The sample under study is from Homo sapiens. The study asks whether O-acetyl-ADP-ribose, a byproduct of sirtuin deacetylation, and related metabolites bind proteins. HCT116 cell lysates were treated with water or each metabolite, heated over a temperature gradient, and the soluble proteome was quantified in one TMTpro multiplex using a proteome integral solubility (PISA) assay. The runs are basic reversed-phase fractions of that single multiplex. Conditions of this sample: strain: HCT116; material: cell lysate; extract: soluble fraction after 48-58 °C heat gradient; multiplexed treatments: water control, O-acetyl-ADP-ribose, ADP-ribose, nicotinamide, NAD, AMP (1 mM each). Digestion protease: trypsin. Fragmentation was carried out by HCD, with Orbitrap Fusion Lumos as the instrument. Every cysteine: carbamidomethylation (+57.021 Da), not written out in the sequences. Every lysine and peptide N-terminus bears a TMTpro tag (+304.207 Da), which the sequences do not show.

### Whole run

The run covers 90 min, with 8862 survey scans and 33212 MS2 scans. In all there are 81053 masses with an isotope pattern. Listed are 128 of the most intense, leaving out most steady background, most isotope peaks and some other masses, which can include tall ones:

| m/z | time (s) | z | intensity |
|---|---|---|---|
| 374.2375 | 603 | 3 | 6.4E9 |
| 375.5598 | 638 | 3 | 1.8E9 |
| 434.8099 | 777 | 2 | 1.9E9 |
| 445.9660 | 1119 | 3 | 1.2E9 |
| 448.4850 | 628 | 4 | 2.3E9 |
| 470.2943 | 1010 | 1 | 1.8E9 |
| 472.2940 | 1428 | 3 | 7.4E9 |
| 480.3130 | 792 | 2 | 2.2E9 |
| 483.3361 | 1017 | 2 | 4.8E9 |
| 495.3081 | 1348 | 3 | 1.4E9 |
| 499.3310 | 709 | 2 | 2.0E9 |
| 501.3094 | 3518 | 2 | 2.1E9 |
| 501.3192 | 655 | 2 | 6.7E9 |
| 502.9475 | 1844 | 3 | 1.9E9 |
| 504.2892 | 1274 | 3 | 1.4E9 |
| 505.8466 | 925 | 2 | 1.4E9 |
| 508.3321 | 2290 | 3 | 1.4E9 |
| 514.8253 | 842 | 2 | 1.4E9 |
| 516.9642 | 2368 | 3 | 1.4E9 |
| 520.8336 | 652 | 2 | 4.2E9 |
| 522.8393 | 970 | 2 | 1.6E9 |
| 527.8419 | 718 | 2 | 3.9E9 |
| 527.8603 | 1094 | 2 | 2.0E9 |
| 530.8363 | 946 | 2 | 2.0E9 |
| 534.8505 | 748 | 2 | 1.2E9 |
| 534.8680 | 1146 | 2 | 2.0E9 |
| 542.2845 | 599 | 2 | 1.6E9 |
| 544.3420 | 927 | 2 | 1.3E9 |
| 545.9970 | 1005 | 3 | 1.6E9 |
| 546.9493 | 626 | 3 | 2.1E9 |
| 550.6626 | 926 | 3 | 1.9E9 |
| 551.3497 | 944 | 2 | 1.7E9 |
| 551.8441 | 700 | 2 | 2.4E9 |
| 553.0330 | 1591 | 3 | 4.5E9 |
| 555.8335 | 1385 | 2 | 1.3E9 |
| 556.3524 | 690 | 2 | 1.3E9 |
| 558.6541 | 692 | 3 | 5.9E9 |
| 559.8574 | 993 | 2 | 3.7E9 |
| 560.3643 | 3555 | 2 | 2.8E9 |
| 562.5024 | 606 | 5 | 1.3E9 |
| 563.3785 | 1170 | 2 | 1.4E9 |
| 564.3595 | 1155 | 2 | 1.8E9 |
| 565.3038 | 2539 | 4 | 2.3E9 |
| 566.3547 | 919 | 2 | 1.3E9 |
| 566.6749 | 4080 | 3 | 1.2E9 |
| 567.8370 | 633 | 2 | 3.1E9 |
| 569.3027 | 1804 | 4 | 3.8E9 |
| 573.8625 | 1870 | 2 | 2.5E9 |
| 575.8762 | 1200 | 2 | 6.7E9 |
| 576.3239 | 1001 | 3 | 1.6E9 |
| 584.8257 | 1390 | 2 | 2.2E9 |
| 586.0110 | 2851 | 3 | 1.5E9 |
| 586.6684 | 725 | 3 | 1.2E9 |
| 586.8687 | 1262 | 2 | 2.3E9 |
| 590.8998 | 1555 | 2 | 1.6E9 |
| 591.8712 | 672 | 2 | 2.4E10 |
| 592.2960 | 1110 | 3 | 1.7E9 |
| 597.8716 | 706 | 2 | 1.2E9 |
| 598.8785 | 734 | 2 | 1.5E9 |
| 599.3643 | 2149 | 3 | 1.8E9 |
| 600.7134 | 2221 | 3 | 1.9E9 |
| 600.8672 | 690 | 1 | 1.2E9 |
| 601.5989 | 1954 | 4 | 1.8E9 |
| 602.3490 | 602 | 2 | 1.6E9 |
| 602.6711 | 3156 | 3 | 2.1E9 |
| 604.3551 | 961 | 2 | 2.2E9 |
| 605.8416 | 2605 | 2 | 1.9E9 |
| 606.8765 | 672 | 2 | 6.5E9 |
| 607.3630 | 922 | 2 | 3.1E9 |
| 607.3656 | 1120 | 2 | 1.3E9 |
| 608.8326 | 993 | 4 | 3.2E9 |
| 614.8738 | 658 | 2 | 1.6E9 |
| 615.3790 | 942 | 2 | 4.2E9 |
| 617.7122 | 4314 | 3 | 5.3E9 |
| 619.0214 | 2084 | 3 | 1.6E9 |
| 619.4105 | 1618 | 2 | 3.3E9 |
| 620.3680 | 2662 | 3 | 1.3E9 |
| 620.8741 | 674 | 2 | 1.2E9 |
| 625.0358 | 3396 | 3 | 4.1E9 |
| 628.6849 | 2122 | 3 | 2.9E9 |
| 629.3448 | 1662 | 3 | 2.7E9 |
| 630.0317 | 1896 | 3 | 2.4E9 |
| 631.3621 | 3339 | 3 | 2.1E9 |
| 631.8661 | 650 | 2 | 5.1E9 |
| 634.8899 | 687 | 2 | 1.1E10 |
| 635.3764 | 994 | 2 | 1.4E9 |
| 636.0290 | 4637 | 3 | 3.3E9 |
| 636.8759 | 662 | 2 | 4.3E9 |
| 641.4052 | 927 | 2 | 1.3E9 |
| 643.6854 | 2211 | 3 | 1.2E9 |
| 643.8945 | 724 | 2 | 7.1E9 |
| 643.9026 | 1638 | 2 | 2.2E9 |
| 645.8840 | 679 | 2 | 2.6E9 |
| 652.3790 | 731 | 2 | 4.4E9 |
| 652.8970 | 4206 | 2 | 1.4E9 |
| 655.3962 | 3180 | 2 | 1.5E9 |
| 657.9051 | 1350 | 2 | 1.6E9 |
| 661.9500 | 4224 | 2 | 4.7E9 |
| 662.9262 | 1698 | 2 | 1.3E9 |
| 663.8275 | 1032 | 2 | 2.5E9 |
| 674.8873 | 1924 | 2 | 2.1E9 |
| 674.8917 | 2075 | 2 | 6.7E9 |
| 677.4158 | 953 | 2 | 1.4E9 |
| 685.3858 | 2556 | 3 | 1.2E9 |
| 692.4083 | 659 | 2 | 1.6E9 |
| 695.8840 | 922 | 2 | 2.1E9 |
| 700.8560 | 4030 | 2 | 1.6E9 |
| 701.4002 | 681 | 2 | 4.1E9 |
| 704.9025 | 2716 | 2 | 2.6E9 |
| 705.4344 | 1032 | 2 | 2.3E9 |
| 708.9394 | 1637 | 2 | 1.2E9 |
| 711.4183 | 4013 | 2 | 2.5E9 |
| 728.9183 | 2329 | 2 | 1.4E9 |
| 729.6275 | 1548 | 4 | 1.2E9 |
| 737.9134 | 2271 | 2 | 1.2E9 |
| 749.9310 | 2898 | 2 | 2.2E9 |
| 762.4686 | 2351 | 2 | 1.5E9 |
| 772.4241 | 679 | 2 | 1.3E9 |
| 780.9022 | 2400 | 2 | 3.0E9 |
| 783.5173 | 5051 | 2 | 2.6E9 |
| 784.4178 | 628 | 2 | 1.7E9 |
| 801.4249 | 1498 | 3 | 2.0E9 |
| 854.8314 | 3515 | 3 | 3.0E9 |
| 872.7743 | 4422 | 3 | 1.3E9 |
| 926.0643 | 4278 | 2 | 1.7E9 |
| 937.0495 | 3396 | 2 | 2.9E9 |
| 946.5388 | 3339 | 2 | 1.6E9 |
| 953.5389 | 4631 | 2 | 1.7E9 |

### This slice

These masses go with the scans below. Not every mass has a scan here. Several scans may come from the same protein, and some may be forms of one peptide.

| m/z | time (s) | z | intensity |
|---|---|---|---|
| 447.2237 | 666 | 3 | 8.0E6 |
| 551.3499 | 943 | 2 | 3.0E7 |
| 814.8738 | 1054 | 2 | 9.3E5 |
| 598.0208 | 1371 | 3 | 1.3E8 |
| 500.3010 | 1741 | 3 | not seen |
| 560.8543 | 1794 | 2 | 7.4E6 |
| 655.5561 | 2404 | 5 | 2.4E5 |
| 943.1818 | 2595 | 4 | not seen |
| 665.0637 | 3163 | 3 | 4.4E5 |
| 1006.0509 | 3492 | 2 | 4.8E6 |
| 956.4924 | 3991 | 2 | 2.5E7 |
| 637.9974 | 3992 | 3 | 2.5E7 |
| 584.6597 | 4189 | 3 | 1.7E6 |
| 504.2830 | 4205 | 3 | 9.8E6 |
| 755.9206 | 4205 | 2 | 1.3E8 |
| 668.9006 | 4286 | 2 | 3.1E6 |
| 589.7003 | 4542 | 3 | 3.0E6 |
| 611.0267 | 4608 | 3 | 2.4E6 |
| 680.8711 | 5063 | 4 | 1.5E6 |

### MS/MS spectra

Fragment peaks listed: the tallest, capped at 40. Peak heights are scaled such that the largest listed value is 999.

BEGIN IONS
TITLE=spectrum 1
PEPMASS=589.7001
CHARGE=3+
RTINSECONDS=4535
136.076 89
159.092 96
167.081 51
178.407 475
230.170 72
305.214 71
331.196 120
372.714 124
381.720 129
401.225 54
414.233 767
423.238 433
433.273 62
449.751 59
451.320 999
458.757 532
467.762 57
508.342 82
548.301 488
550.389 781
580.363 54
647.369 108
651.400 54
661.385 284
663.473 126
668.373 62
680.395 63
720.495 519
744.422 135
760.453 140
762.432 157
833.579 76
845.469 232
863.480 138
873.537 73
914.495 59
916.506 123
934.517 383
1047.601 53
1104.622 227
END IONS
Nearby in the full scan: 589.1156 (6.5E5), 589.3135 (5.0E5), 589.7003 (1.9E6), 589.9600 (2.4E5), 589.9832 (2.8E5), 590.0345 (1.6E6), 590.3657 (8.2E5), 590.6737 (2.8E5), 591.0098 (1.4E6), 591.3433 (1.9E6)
Matches:
  QDLTTALGLVK, very high, 99%
Source protein: Rho guanine nucleotide exchange factor 2 (ARHGEF2, Q92974)
Fragment annotation:
| m/z | ion |
|---|---|
| 305.214 | cleaved tag |
| 433.273 | b1 |
| 451.320 | y1 |
| 548.301 | b2 |
| 550.389 | y2 |
| 661.385 | b3 |
| 663.473 | y3 |
| 720.495 | y4 |
| 744.422 | b4-H2O |
| 762.432 | b4 |
| 833.579 | y5 |
| 845.469 | b5-H2O |
| 863.480 | b5 |
| 916.506 | b6-H2O |
| 934.517 | b6 |
| 1047.601 | b7 |
| 1104.622 | b8 |
Likely interfering peptide: VENLLLEAEK (3+), giving y2 580.363, b3 647.369, y3 651.400, b4 760.453, b5 873.537

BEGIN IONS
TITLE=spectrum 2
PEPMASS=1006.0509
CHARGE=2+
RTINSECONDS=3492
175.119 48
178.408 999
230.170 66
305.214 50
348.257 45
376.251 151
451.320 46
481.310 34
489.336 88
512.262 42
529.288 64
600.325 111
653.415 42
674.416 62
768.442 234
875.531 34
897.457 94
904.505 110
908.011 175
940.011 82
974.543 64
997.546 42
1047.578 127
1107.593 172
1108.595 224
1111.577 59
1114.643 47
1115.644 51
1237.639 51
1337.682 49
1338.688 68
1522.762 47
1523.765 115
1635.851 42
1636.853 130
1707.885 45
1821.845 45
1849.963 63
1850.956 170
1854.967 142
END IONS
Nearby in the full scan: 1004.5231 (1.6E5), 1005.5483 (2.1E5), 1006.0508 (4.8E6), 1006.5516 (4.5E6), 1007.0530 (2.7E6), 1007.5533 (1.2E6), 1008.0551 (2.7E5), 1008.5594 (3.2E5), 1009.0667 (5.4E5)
Matches:
  ALGQTEPLPAEAPWAR, very high, 99%
Source protein: Rho guanine nucleotide exchange factor 2 (ARHGEF2, Q92974)
Fragment annotation:
| m/z | ion |
|---|---|
| 175.119 | y1 |
| 305.214 | cleaved tag |
| 348.257 | a1 |
| 376.251 | b1 |
| 489.336 | b2 |
| 512.262 | y4-NH3 |
| 529.288 | y4 |
| 600.325 | y5 |
| 674.416 | b4 |
| 897.457 | y8 |
| 904.505 | b6 |
| 997.546 | prec-NH3(2+) |
| 1107.593 | y10 |
| 1108.595 | y10 isotope |
| 1114.643 | b8 |
| 1115.644 | b8 isotope |
| 1337.682 | y12 |
| 1338.688 | y12 isotope |
| 1522.762 | y14 |
| 1635.851 | y15 |

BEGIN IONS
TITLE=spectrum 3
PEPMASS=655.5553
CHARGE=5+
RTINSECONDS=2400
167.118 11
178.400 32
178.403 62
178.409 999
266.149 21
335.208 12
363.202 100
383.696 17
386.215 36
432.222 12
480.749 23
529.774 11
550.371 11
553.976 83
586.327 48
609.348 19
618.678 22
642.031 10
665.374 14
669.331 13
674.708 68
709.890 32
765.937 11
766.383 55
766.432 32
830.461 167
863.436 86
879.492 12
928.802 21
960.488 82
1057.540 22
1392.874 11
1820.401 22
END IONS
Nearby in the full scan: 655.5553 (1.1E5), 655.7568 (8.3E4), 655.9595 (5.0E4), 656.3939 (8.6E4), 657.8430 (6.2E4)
Matches:
  VAPDTGVHTVHIQPPPAPPPPPPPADGGPR as its M+1 isotope, high, 90%
Source protein: Multiple epidermal growth factor-like domains protein 8 (MEGF8, Q7Z7M0)
Fragment annotation:
| m/z | ion |
|---|---|
| 266.149 | PPA internal |
| 363.202 | PPPA internal |
| 383.696 | y8(2+) |
| 386.215 | y4 |
| 432.222 | y9(2+) |
| 480.749 | y10(2+) |
| 553.976 | b13(3+) |
| 586.327 | b14(3+) |
| 618.678 | b15(3+) |
| 669.331 | y7 |
| 674.708 | b17(3+) |
| 709.890 | b11(2+) |
| 766.383 | y8 |
| 766.432 | b12(2+) |
| 830.461 | b13(2+) |
| 863.436 | y9 |
| 960.488 | y10 |
| 1057.540 | y11 |

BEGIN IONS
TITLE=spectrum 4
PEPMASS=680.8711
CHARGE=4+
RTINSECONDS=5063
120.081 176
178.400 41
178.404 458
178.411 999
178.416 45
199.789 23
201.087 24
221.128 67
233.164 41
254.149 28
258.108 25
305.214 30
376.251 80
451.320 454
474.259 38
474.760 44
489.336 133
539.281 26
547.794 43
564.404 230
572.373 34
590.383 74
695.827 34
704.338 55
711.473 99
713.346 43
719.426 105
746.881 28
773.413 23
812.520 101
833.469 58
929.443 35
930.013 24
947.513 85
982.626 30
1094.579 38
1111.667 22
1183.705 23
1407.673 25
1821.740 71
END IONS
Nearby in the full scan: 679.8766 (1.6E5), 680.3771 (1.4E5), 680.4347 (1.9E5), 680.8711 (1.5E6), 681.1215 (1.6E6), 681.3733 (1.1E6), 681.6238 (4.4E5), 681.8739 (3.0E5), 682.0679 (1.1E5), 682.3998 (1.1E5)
Matches:
  ALTENNFDDTIAEGITFIK, very high, 99%
Source protein: Thioredoxin domain-containing protein 5 (TXNDC5, Q8NBS9)
Fragment annotation:
| m/z | ion |
|---|---|
| 120.081 | immonium F |
| 201.087 | AE internal |
| 258.108 | AEG internal |
| 305.214 | cleaved tag |
| 376.251 | b1 |
| 451.320 | y1 |
| 489.336 | b2 |
| 564.404 | y2 |
| 572.373 | b3-H2O |
| 590.383 | b3 |
| 711.473 | y3 |
| 719.426 | b4 |
| 812.520 | y4 |
| 833.469 | b5 |
| 947.513 | b6 |
| 982.626 | y6 |
| 1094.579 | b7 |
| 1111.667 | y7 |
| 1407.673 | b10-H2O |

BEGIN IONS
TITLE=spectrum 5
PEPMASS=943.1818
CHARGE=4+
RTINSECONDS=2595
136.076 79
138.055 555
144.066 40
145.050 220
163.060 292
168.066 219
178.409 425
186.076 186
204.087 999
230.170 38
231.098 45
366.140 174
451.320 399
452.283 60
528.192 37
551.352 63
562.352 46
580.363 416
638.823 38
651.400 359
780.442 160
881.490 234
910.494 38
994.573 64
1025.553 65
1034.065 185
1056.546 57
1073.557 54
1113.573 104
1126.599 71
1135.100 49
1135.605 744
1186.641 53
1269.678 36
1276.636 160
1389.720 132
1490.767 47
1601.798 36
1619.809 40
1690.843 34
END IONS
Matches:
  FVN[+1702.5813]STGYLTEAEK, high, 90%
Source protein: Formylglycine-generating enzyme (SUMF1, Q8NBK3)
Fragment annotation:
| m/z | ion |
|---|---|
| 136.076 | immonium Y |
| 138.055 | ox HexNAc fragment |
| 144.066 | ox HexNAc fragment |
| 168.066 | ox HexNAc-2H2O |
| 186.076 | ox HexNAc-H2O |
| 204.087 | ox HexNAc |
| 231.098 | TE internal |
| 366.140 | ox HexHexNAc |
| 451.320 | y1 |
| 452.283 | b1 |
| 528.192 | ox Hex2HexNAc |
| 551.352 | b2 |
| 562.352 | y2-H2O |
| 580.363 | y2 |
| 651.400 | y3 |
| 780.442 | y4 |
| 881.490 | y5 |
| 910.494 | b6 |
| 994.573 | y6 |
| 1034.065 | Y0(2+) |
| 1073.557 | b7 |
| 1135.605 | Y1(2+) |
| 1186.641 | b8 |
| 1269.678 | b9-H2O |

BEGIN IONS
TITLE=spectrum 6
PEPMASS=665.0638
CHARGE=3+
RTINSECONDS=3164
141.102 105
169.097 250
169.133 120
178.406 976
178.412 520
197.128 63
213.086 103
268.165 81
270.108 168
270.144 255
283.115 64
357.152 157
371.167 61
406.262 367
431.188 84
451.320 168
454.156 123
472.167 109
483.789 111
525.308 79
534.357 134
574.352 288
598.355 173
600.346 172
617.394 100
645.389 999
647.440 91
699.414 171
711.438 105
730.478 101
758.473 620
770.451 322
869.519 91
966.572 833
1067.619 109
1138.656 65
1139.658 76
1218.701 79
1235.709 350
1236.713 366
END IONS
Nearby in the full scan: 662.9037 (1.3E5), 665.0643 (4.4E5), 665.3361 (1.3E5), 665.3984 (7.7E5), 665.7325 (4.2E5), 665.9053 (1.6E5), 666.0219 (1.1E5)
Matches:
  TPAAIPATPVAVSQPIR, very high, 99%
Source protein: Afadin (AFDN, P55196)
Fragment annotation:
| m/z | ion |
|---|---|
| 141.102 | PA-CO internal |
| 169.097 | PA internal |
| 169.133 | PV-CO internal |
| 197.128 | PV internal |
| 268.165 | PVA internal |
| 270.144 | PAT internal |
| 406.262 | b1 |
| 483.789 | y9(2+) |
| 525.308 | y10-H2O(2+) |
| 574.352 | b3 |
| 600.346 | y5 |
| 617.394 | a4 |
| 645.389 | b4 |
| 699.414 | y6 |
| 730.478 | a5 |
| 758.473 | b5 |
| 770.451 | y7 |
| 869.519 | y8 |
| 966.572 | y9 |
| 1067.619 | y10 |
| 1138.656 | y11 |
| 1139.658 | y11 isotope |
| 1235.709 | y12 |
| 1236.713 | y12 isotope |

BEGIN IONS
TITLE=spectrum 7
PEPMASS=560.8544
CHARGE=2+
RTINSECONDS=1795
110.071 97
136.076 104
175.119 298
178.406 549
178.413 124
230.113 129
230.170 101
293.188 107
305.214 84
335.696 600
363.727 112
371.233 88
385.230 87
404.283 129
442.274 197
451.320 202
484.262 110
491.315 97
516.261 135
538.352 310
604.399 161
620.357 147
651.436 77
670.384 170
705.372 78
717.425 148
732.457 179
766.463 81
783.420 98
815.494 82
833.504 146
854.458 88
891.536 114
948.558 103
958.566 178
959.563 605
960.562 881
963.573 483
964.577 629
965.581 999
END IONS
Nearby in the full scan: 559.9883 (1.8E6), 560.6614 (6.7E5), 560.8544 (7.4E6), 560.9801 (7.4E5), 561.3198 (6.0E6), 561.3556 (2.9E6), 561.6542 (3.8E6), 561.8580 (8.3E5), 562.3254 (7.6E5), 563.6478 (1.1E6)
Matches:
  VSLQTLR, high, 90%
Source protein: Isoform 3 of General transcription factor 3C polypeptide 5 (GTF3C5, Q9Y5Q8-3)
Fragment annotation:
| m/z | ion |
|---|---|
| 175.119 | y1 |
| 305.214 | cleaved tag |
| 404.283 | b1 |
| 491.315 | b2 |
| 604.399 | b3 |
| 717.425 | y6 |
| 732.457 | b4 |
| 815.494 | b5-H2O |
| 833.504 | b5 |

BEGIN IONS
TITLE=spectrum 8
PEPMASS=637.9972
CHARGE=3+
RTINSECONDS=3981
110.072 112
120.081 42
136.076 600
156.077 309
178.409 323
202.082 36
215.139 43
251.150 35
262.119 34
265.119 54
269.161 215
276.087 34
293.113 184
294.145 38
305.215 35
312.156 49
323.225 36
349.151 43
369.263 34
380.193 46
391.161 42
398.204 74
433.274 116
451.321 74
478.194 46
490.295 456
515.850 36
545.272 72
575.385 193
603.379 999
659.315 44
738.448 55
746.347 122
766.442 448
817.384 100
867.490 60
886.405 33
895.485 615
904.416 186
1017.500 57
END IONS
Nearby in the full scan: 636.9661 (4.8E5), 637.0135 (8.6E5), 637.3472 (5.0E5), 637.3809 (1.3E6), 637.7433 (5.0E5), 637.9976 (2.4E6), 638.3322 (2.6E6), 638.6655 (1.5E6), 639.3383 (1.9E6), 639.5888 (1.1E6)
Matches:
  QGLYELSASNFELH, very high, 99%
Source protein: Thioredoxin domain-containing protein 5 (TXNDC5, Q8NBS9)
Fragment annotation:
| m/z | ion |
|---|---|
| 110.072 | immonium H |
| 120.081 | immonium F |
| 136.076 | immonium Y |
| 156.077 | y1 |
| 202.082 | SN internal |
| 251.150 | y2-H2O |
| 262.119 | NF internal |
| 265.119 | YE-CO internal |
| 269.161 | y2 |
| 293.113 | YE internal |
| 305.215 | cleaved tag |
| 349.151 | SNF internal |
| 380.193 | y3-H2O |
| 391.161 | NFE internal |
| 398.204 | y3 |
| 433.274 | b1 |
| 478.194 | SNFE internal |
| 490.295 | b2 |
| 545.272 | y4 |
| 575.385 | a3 |
| 603.379 | b3 |
| 659.315 | y5 |
| 738.448 | a4 |
| 746.347 | y6 |
| 766.442 | b4 |
| 817.384 | y7 |
| 867.490 | a5 |
| 886.405 | y8-H2O |
| 895.485 | b5 |
| 904.416 | y8 |
| 1017.500 | y9 |

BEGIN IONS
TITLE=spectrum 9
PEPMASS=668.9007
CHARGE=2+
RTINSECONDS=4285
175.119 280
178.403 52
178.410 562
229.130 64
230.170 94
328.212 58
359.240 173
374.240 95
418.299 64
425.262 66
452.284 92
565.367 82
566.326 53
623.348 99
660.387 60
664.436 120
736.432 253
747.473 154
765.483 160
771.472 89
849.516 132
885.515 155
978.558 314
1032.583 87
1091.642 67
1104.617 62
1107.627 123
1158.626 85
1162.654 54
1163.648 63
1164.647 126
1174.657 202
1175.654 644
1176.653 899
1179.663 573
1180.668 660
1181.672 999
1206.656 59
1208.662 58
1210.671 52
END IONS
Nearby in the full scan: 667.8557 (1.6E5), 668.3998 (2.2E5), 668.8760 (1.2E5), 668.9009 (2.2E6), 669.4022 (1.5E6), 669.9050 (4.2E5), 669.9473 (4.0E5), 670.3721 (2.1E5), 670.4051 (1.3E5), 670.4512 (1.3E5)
Matches:
  FNGLLEIAR, very high, 99%
Source protein: Transportin-3 (TNPO3, Q9Y5L0)
Fragment annotation:
| m/z | ion |
|---|---|
| 175.119 | y1 |
| 229.130 | y2-NH3 |
| 359.240 | y3 |
| 452.284 | b1 |
| 566.326 | b2 |
| 623.348 | b3 |
| 660.387 | prec-NH3(2+) |
| 736.432 | b4 |
| 771.472 | y7 |
| 849.516 | b5 |
| 885.515 | y8 |
| 978.558 | b6 |
| 1091.642 | b7 |

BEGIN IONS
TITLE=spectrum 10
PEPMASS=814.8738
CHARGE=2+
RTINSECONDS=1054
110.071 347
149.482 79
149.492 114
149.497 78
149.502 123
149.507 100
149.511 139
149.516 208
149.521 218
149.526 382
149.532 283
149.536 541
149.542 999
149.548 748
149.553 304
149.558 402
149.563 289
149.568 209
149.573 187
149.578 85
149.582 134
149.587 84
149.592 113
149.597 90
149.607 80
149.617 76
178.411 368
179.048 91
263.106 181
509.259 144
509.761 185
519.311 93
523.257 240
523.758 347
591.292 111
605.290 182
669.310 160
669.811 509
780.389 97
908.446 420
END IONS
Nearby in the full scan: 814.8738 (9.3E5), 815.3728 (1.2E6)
Matches:
  VDCTQHYELC, moderate, 65%
  another sequence or form, very low, 35%
Source protein: Thioredoxin domain-containing protein 5 (TXNDC5, Q8NBS9), if the peptide is right
Fragment annotation:
| m/z | ion |
|---|---|
| 110.071 | immonium H |
| 179.048 | y1 |
| 519.311 | b2 |
| 523.257 | b6(2+) |
| 669.310 | b8(2+) |
| 780.389 | b4 |
| 908.446 | b5 |

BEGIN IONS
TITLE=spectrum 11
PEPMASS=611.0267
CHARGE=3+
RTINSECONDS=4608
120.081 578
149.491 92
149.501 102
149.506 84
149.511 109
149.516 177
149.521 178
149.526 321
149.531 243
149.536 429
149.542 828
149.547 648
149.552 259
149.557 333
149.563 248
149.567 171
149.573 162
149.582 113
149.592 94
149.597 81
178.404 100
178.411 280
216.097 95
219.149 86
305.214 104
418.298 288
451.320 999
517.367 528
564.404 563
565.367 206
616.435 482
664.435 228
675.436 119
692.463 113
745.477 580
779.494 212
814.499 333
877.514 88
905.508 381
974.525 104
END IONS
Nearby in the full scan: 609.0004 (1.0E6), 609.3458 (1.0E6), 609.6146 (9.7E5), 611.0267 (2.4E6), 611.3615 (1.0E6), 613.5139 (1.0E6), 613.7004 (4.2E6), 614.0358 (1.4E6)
Matches:
  LVVECFSQLK, very high, 99%
Source protein: Midasin (MDN1, Q9NU22)
Fragment annotation:
| m/z | ion |
|---|---|
| 120.081 | immonium F |
| 216.097 | SQ internal |
| 305.214 | cleaved tag |
| 418.298 | b1 |
| 451.320 | y1 |
| 517.367 | b2 |
| 564.404 | y2 |
| 616.435 | b3 |
| 675.436 | y3-NH3 |
| 692.463 | y3 |
| 745.477 | b4 |
| 779.494 | y4 |
| 877.514 | a5 |
| 905.508 | b5 |

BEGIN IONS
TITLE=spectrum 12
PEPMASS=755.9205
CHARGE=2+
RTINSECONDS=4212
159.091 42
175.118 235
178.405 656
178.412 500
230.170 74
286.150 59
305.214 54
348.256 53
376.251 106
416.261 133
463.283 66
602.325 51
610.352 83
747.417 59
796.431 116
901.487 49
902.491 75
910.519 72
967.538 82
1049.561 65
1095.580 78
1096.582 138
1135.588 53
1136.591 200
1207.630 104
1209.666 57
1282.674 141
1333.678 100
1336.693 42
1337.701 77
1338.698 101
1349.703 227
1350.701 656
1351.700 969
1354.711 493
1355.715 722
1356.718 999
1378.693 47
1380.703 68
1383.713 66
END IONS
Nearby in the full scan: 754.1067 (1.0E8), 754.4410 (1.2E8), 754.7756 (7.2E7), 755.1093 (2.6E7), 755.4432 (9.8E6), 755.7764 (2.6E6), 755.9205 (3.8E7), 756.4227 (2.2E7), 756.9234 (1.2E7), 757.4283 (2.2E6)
Matches:
  ASFWLGELQR, high, 90%
Source protein: Transportin-3 (TNPO3, Q9Y5L0)
Fragment annotation:
| m/z | ion |
|---|---|
| 159.091 | immonium W |
| 175.118 | y1 |
| 286.150 | y2-NH3 |
| 305.214 | cleaved tag |
| 348.256 | a1 |
| 376.251 | b1 |
| 416.261 | y3 |
| 463.283 | b2 |
| 602.325 | y5 |
| 610.352 | b3 |
| 796.431 | b4 |
| 901.487 | y7 |
| 1095.580 | b7 |
| 1135.588 | y9 |

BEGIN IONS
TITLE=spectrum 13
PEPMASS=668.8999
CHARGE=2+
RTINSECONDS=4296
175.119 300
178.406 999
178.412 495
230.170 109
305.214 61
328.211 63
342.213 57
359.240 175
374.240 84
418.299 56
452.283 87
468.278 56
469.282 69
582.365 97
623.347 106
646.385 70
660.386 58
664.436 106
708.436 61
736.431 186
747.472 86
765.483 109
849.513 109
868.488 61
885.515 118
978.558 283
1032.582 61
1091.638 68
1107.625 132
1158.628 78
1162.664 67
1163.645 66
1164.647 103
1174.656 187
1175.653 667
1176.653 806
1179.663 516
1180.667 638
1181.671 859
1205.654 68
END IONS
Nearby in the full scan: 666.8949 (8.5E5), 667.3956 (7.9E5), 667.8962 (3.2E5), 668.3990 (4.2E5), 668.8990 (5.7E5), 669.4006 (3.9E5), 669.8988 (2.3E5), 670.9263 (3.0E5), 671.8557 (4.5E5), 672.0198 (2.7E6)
The same precursor as scan 9 and at about the same time. Shared peaks include that scan's b3, b4, b5, b6, b7, y1, y3 and y8.
Matches:
  FNGLLEIAR, very high, 99%
Source protein: Transportin-3 (TNPO3, Q9Y5L0)
Fragment annotation:
| m/z | ion |
|---|---|
| 175.119 | y1 |
| 305.214 | cleaved tag |
| 342.213 | y3-NH3 |
| 359.240 | y3 |
| 452.283 | b1 |
| 623.347 | b3 |
| 660.386 | prec-NH3(2+) |
| 708.436 | a4 |
| 736.431 | b4 |
| 849.513 | b5 |
| 868.488 | y8-NH3 |
| 885.515 | y8 |
| 978.558 | b6 |
| 1091.638 | b7 |

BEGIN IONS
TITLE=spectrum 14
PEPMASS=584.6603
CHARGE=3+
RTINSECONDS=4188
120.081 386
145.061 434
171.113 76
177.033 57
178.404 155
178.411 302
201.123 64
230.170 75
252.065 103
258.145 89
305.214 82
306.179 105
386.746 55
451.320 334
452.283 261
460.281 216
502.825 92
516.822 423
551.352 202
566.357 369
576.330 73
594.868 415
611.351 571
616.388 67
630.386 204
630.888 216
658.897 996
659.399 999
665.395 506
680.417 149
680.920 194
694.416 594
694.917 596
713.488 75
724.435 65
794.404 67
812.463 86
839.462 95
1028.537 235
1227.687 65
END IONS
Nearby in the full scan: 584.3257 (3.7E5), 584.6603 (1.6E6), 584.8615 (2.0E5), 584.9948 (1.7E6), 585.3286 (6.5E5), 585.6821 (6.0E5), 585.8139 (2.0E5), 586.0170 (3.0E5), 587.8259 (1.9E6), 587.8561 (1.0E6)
Matches:
  FVNFTDICK, very high, 99%
Source protein: Eukaryotic translation initiation factor 2 subunit 2 (EIF2S2, P20042)
Fragment annotation:
| m/z | ion |
|---|---|
| 120.081 | immonium F |
| 305.214 | cleaved tag |
| 306.179 | y2(2+) |
| 451.320 | y1 |
| 452.283 | b1 |
| 551.352 | b2 |
| 611.351 | y2 |
| 665.395 | b3 |
| 724.435 | y3 |
| 812.463 | b4 |
| 839.462 | y4 |
| 1028.537 | b6 |

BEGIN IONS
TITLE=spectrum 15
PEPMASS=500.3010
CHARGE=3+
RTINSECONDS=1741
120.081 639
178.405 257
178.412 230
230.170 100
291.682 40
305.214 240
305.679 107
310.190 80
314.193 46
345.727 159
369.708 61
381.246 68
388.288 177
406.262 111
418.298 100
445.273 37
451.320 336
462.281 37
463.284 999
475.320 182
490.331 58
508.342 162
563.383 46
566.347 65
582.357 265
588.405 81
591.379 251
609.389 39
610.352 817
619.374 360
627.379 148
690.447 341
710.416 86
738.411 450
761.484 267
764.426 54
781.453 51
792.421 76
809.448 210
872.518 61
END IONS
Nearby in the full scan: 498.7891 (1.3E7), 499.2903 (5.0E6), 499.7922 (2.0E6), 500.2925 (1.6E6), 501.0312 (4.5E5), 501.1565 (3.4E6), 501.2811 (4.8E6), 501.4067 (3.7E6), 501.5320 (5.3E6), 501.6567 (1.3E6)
Matches:
  TGFQAVT[-18.0106]GK, high, 90%
Source protein: Eukaryotic translation initiation factor 2 subunit 2 (EIF2S2, P20042)
Fragment annotation:
| m/z | ion |
|---|---|
| 120.081 | immonium F |
| 305.214 | cleaved tag |
| 345.727 | y4(2+) |
| 381.246 | y5(2+) |
| 406.262 | b1 |
| 445.273 | y6(2+) |
| 451.320 | y1 |
| 463.284 | b2 |
| 490.331 | y2-H2O |
| 508.342 | y2 |
| 582.357 | a3 |
| 591.379 | y3 |
| 610.352 | b3 |
| 690.447 | y4 |
| 710.416 | a4 |
| 738.411 | b4 |
| 761.484 | y5 |
| 781.453 | a5 |
| 792.421 | b5-NH3 |
| 809.448 | b5 |
| 872.518 | y6-NH3 |

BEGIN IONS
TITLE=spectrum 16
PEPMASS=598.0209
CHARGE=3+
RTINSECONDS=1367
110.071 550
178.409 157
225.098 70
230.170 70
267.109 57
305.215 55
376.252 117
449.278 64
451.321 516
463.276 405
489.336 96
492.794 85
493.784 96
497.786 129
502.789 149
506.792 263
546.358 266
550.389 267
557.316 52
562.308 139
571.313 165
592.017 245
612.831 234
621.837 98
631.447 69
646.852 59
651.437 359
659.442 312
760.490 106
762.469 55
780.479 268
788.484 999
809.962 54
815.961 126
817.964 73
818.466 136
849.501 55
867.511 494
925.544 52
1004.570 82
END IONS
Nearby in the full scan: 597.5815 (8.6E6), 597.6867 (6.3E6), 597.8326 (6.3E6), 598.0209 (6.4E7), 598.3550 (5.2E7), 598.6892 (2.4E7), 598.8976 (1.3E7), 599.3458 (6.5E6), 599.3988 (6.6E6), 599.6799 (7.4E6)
Matches:
  ALGLEHSETVK, very high, 99%
Source protein: Thioredoxin domain-containing protein 5 (TXNDC5, Q8NBS9)
Fragment annotation:
| m/z | ion |
|---|---|
| 110.071 | immonium H |
| 225.098 | HS internal |
| 267.109 | EH internal |
| 305.215 | cleaved tag |
| 376.252 | b1 |
| 451.321 | y1 |
| 463.276 | b6(2+) |
| 489.336 | b2 |
| 493.784 | y6-H2O(2+) |
| 497.786 | b7-H2O(2+) |
| 502.789 | y6(2+) |
| 506.792 | b7(2+) |
| 546.358 | b3 |
| 550.389 | y2 |
| 562.308 | b8-H2O(2+) |
| 571.313 | b8(2+) |
| 592.017 | prec-H2O(3+) |
| 612.831 | b9-H2O(2+) |
| 621.837 | b9(2+) |
| 631.447 | a4 |
| 651.437 | y3 |
| 659.442 | b4 |
| 760.490 | a5 |
| 762.469 | y4-H2O |
| 780.479 | y4 |
| 788.484 | b5 |
| 849.501 | y5-H2O |
| 867.511 | y5 |
| 925.544 | b6 |
| 1004.570 | y6 |

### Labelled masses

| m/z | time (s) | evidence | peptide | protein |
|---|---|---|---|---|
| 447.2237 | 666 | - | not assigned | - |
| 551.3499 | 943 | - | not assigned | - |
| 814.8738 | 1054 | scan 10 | VDCTQHYELC (uncertain) | TXNDC5, if the peptide is right |
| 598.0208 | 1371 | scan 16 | ALGLEHSETVK | TXNDC5 |
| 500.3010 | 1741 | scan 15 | TGFQAVT[-18.0106]GK | EIF2S2 |
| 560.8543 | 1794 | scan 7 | VSLQTLR | GTF3C5 |
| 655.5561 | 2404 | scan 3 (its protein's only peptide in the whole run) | VAPDTGVHTVHIQPPPAPPPPPPPADGGPR as its M+1 isotope | MEGF8 (rests on one peptide) |
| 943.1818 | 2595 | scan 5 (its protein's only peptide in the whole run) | FVN[+1702.5813]STGYLTEAEK | SUMF1 (rests on one peptide) |
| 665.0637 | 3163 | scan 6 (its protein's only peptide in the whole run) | TPAAIPATPVAVSQPIR | AFDN (rests on one peptide) |
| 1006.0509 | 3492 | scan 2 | ALGQTEPLPAEAPWAR | ARHGEF2 |
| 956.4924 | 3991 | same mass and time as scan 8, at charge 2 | QGLYELSASNFELH | TXNDC5 |
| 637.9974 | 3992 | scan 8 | QGLYELSASNFELH | TXNDC5 |
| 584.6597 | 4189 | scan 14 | FVNFTDICK | EIF2S2 |
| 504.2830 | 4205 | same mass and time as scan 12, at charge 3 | ASFWLGELQR | TNPO3 |
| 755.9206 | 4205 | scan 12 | ASFWLGELQR | TNPO3 |
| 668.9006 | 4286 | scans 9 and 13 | FNGLLEIAR | TNPO3 |
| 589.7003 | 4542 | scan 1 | QDLTTALGLVK | ARHGEF2 |
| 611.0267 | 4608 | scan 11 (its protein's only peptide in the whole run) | LVVECFSQLK | MDN1 (rests on one peptide) |
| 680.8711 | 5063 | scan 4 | ALTENNFDDTIAEGITFIK | TXNDC5 |

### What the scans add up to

- Scans 1 and 2: 2 peptides of Rho guanine nucleotide exchange factor 2 (ARHGEF2, Q92974). These scans cover residues 413-423 and 862-877 of its 986 residues.
- Scans 4, 8 and 16: 3 peptides of Thioredoxin domain-containing protein 5 (TXNDC5, Q8NBS9). These scans cover residues 189-202, 231-241 and 326-344 of its 432 residues. Scan 10 may belong here too.
- Scans 9, 12 and 13: 2 peptides of Transportin-3 (TNPO3, Q9Y5L0). These scans cover residues 30-39 and 538-546 of its 923 residues.
- Scans 14 and 15: 2 peptides of Eukaryotic translation initiation factor 2 subunit 2 (EIF2S2, P20042). These scans cover residues 219-227 and 316-324 of its 333 residues.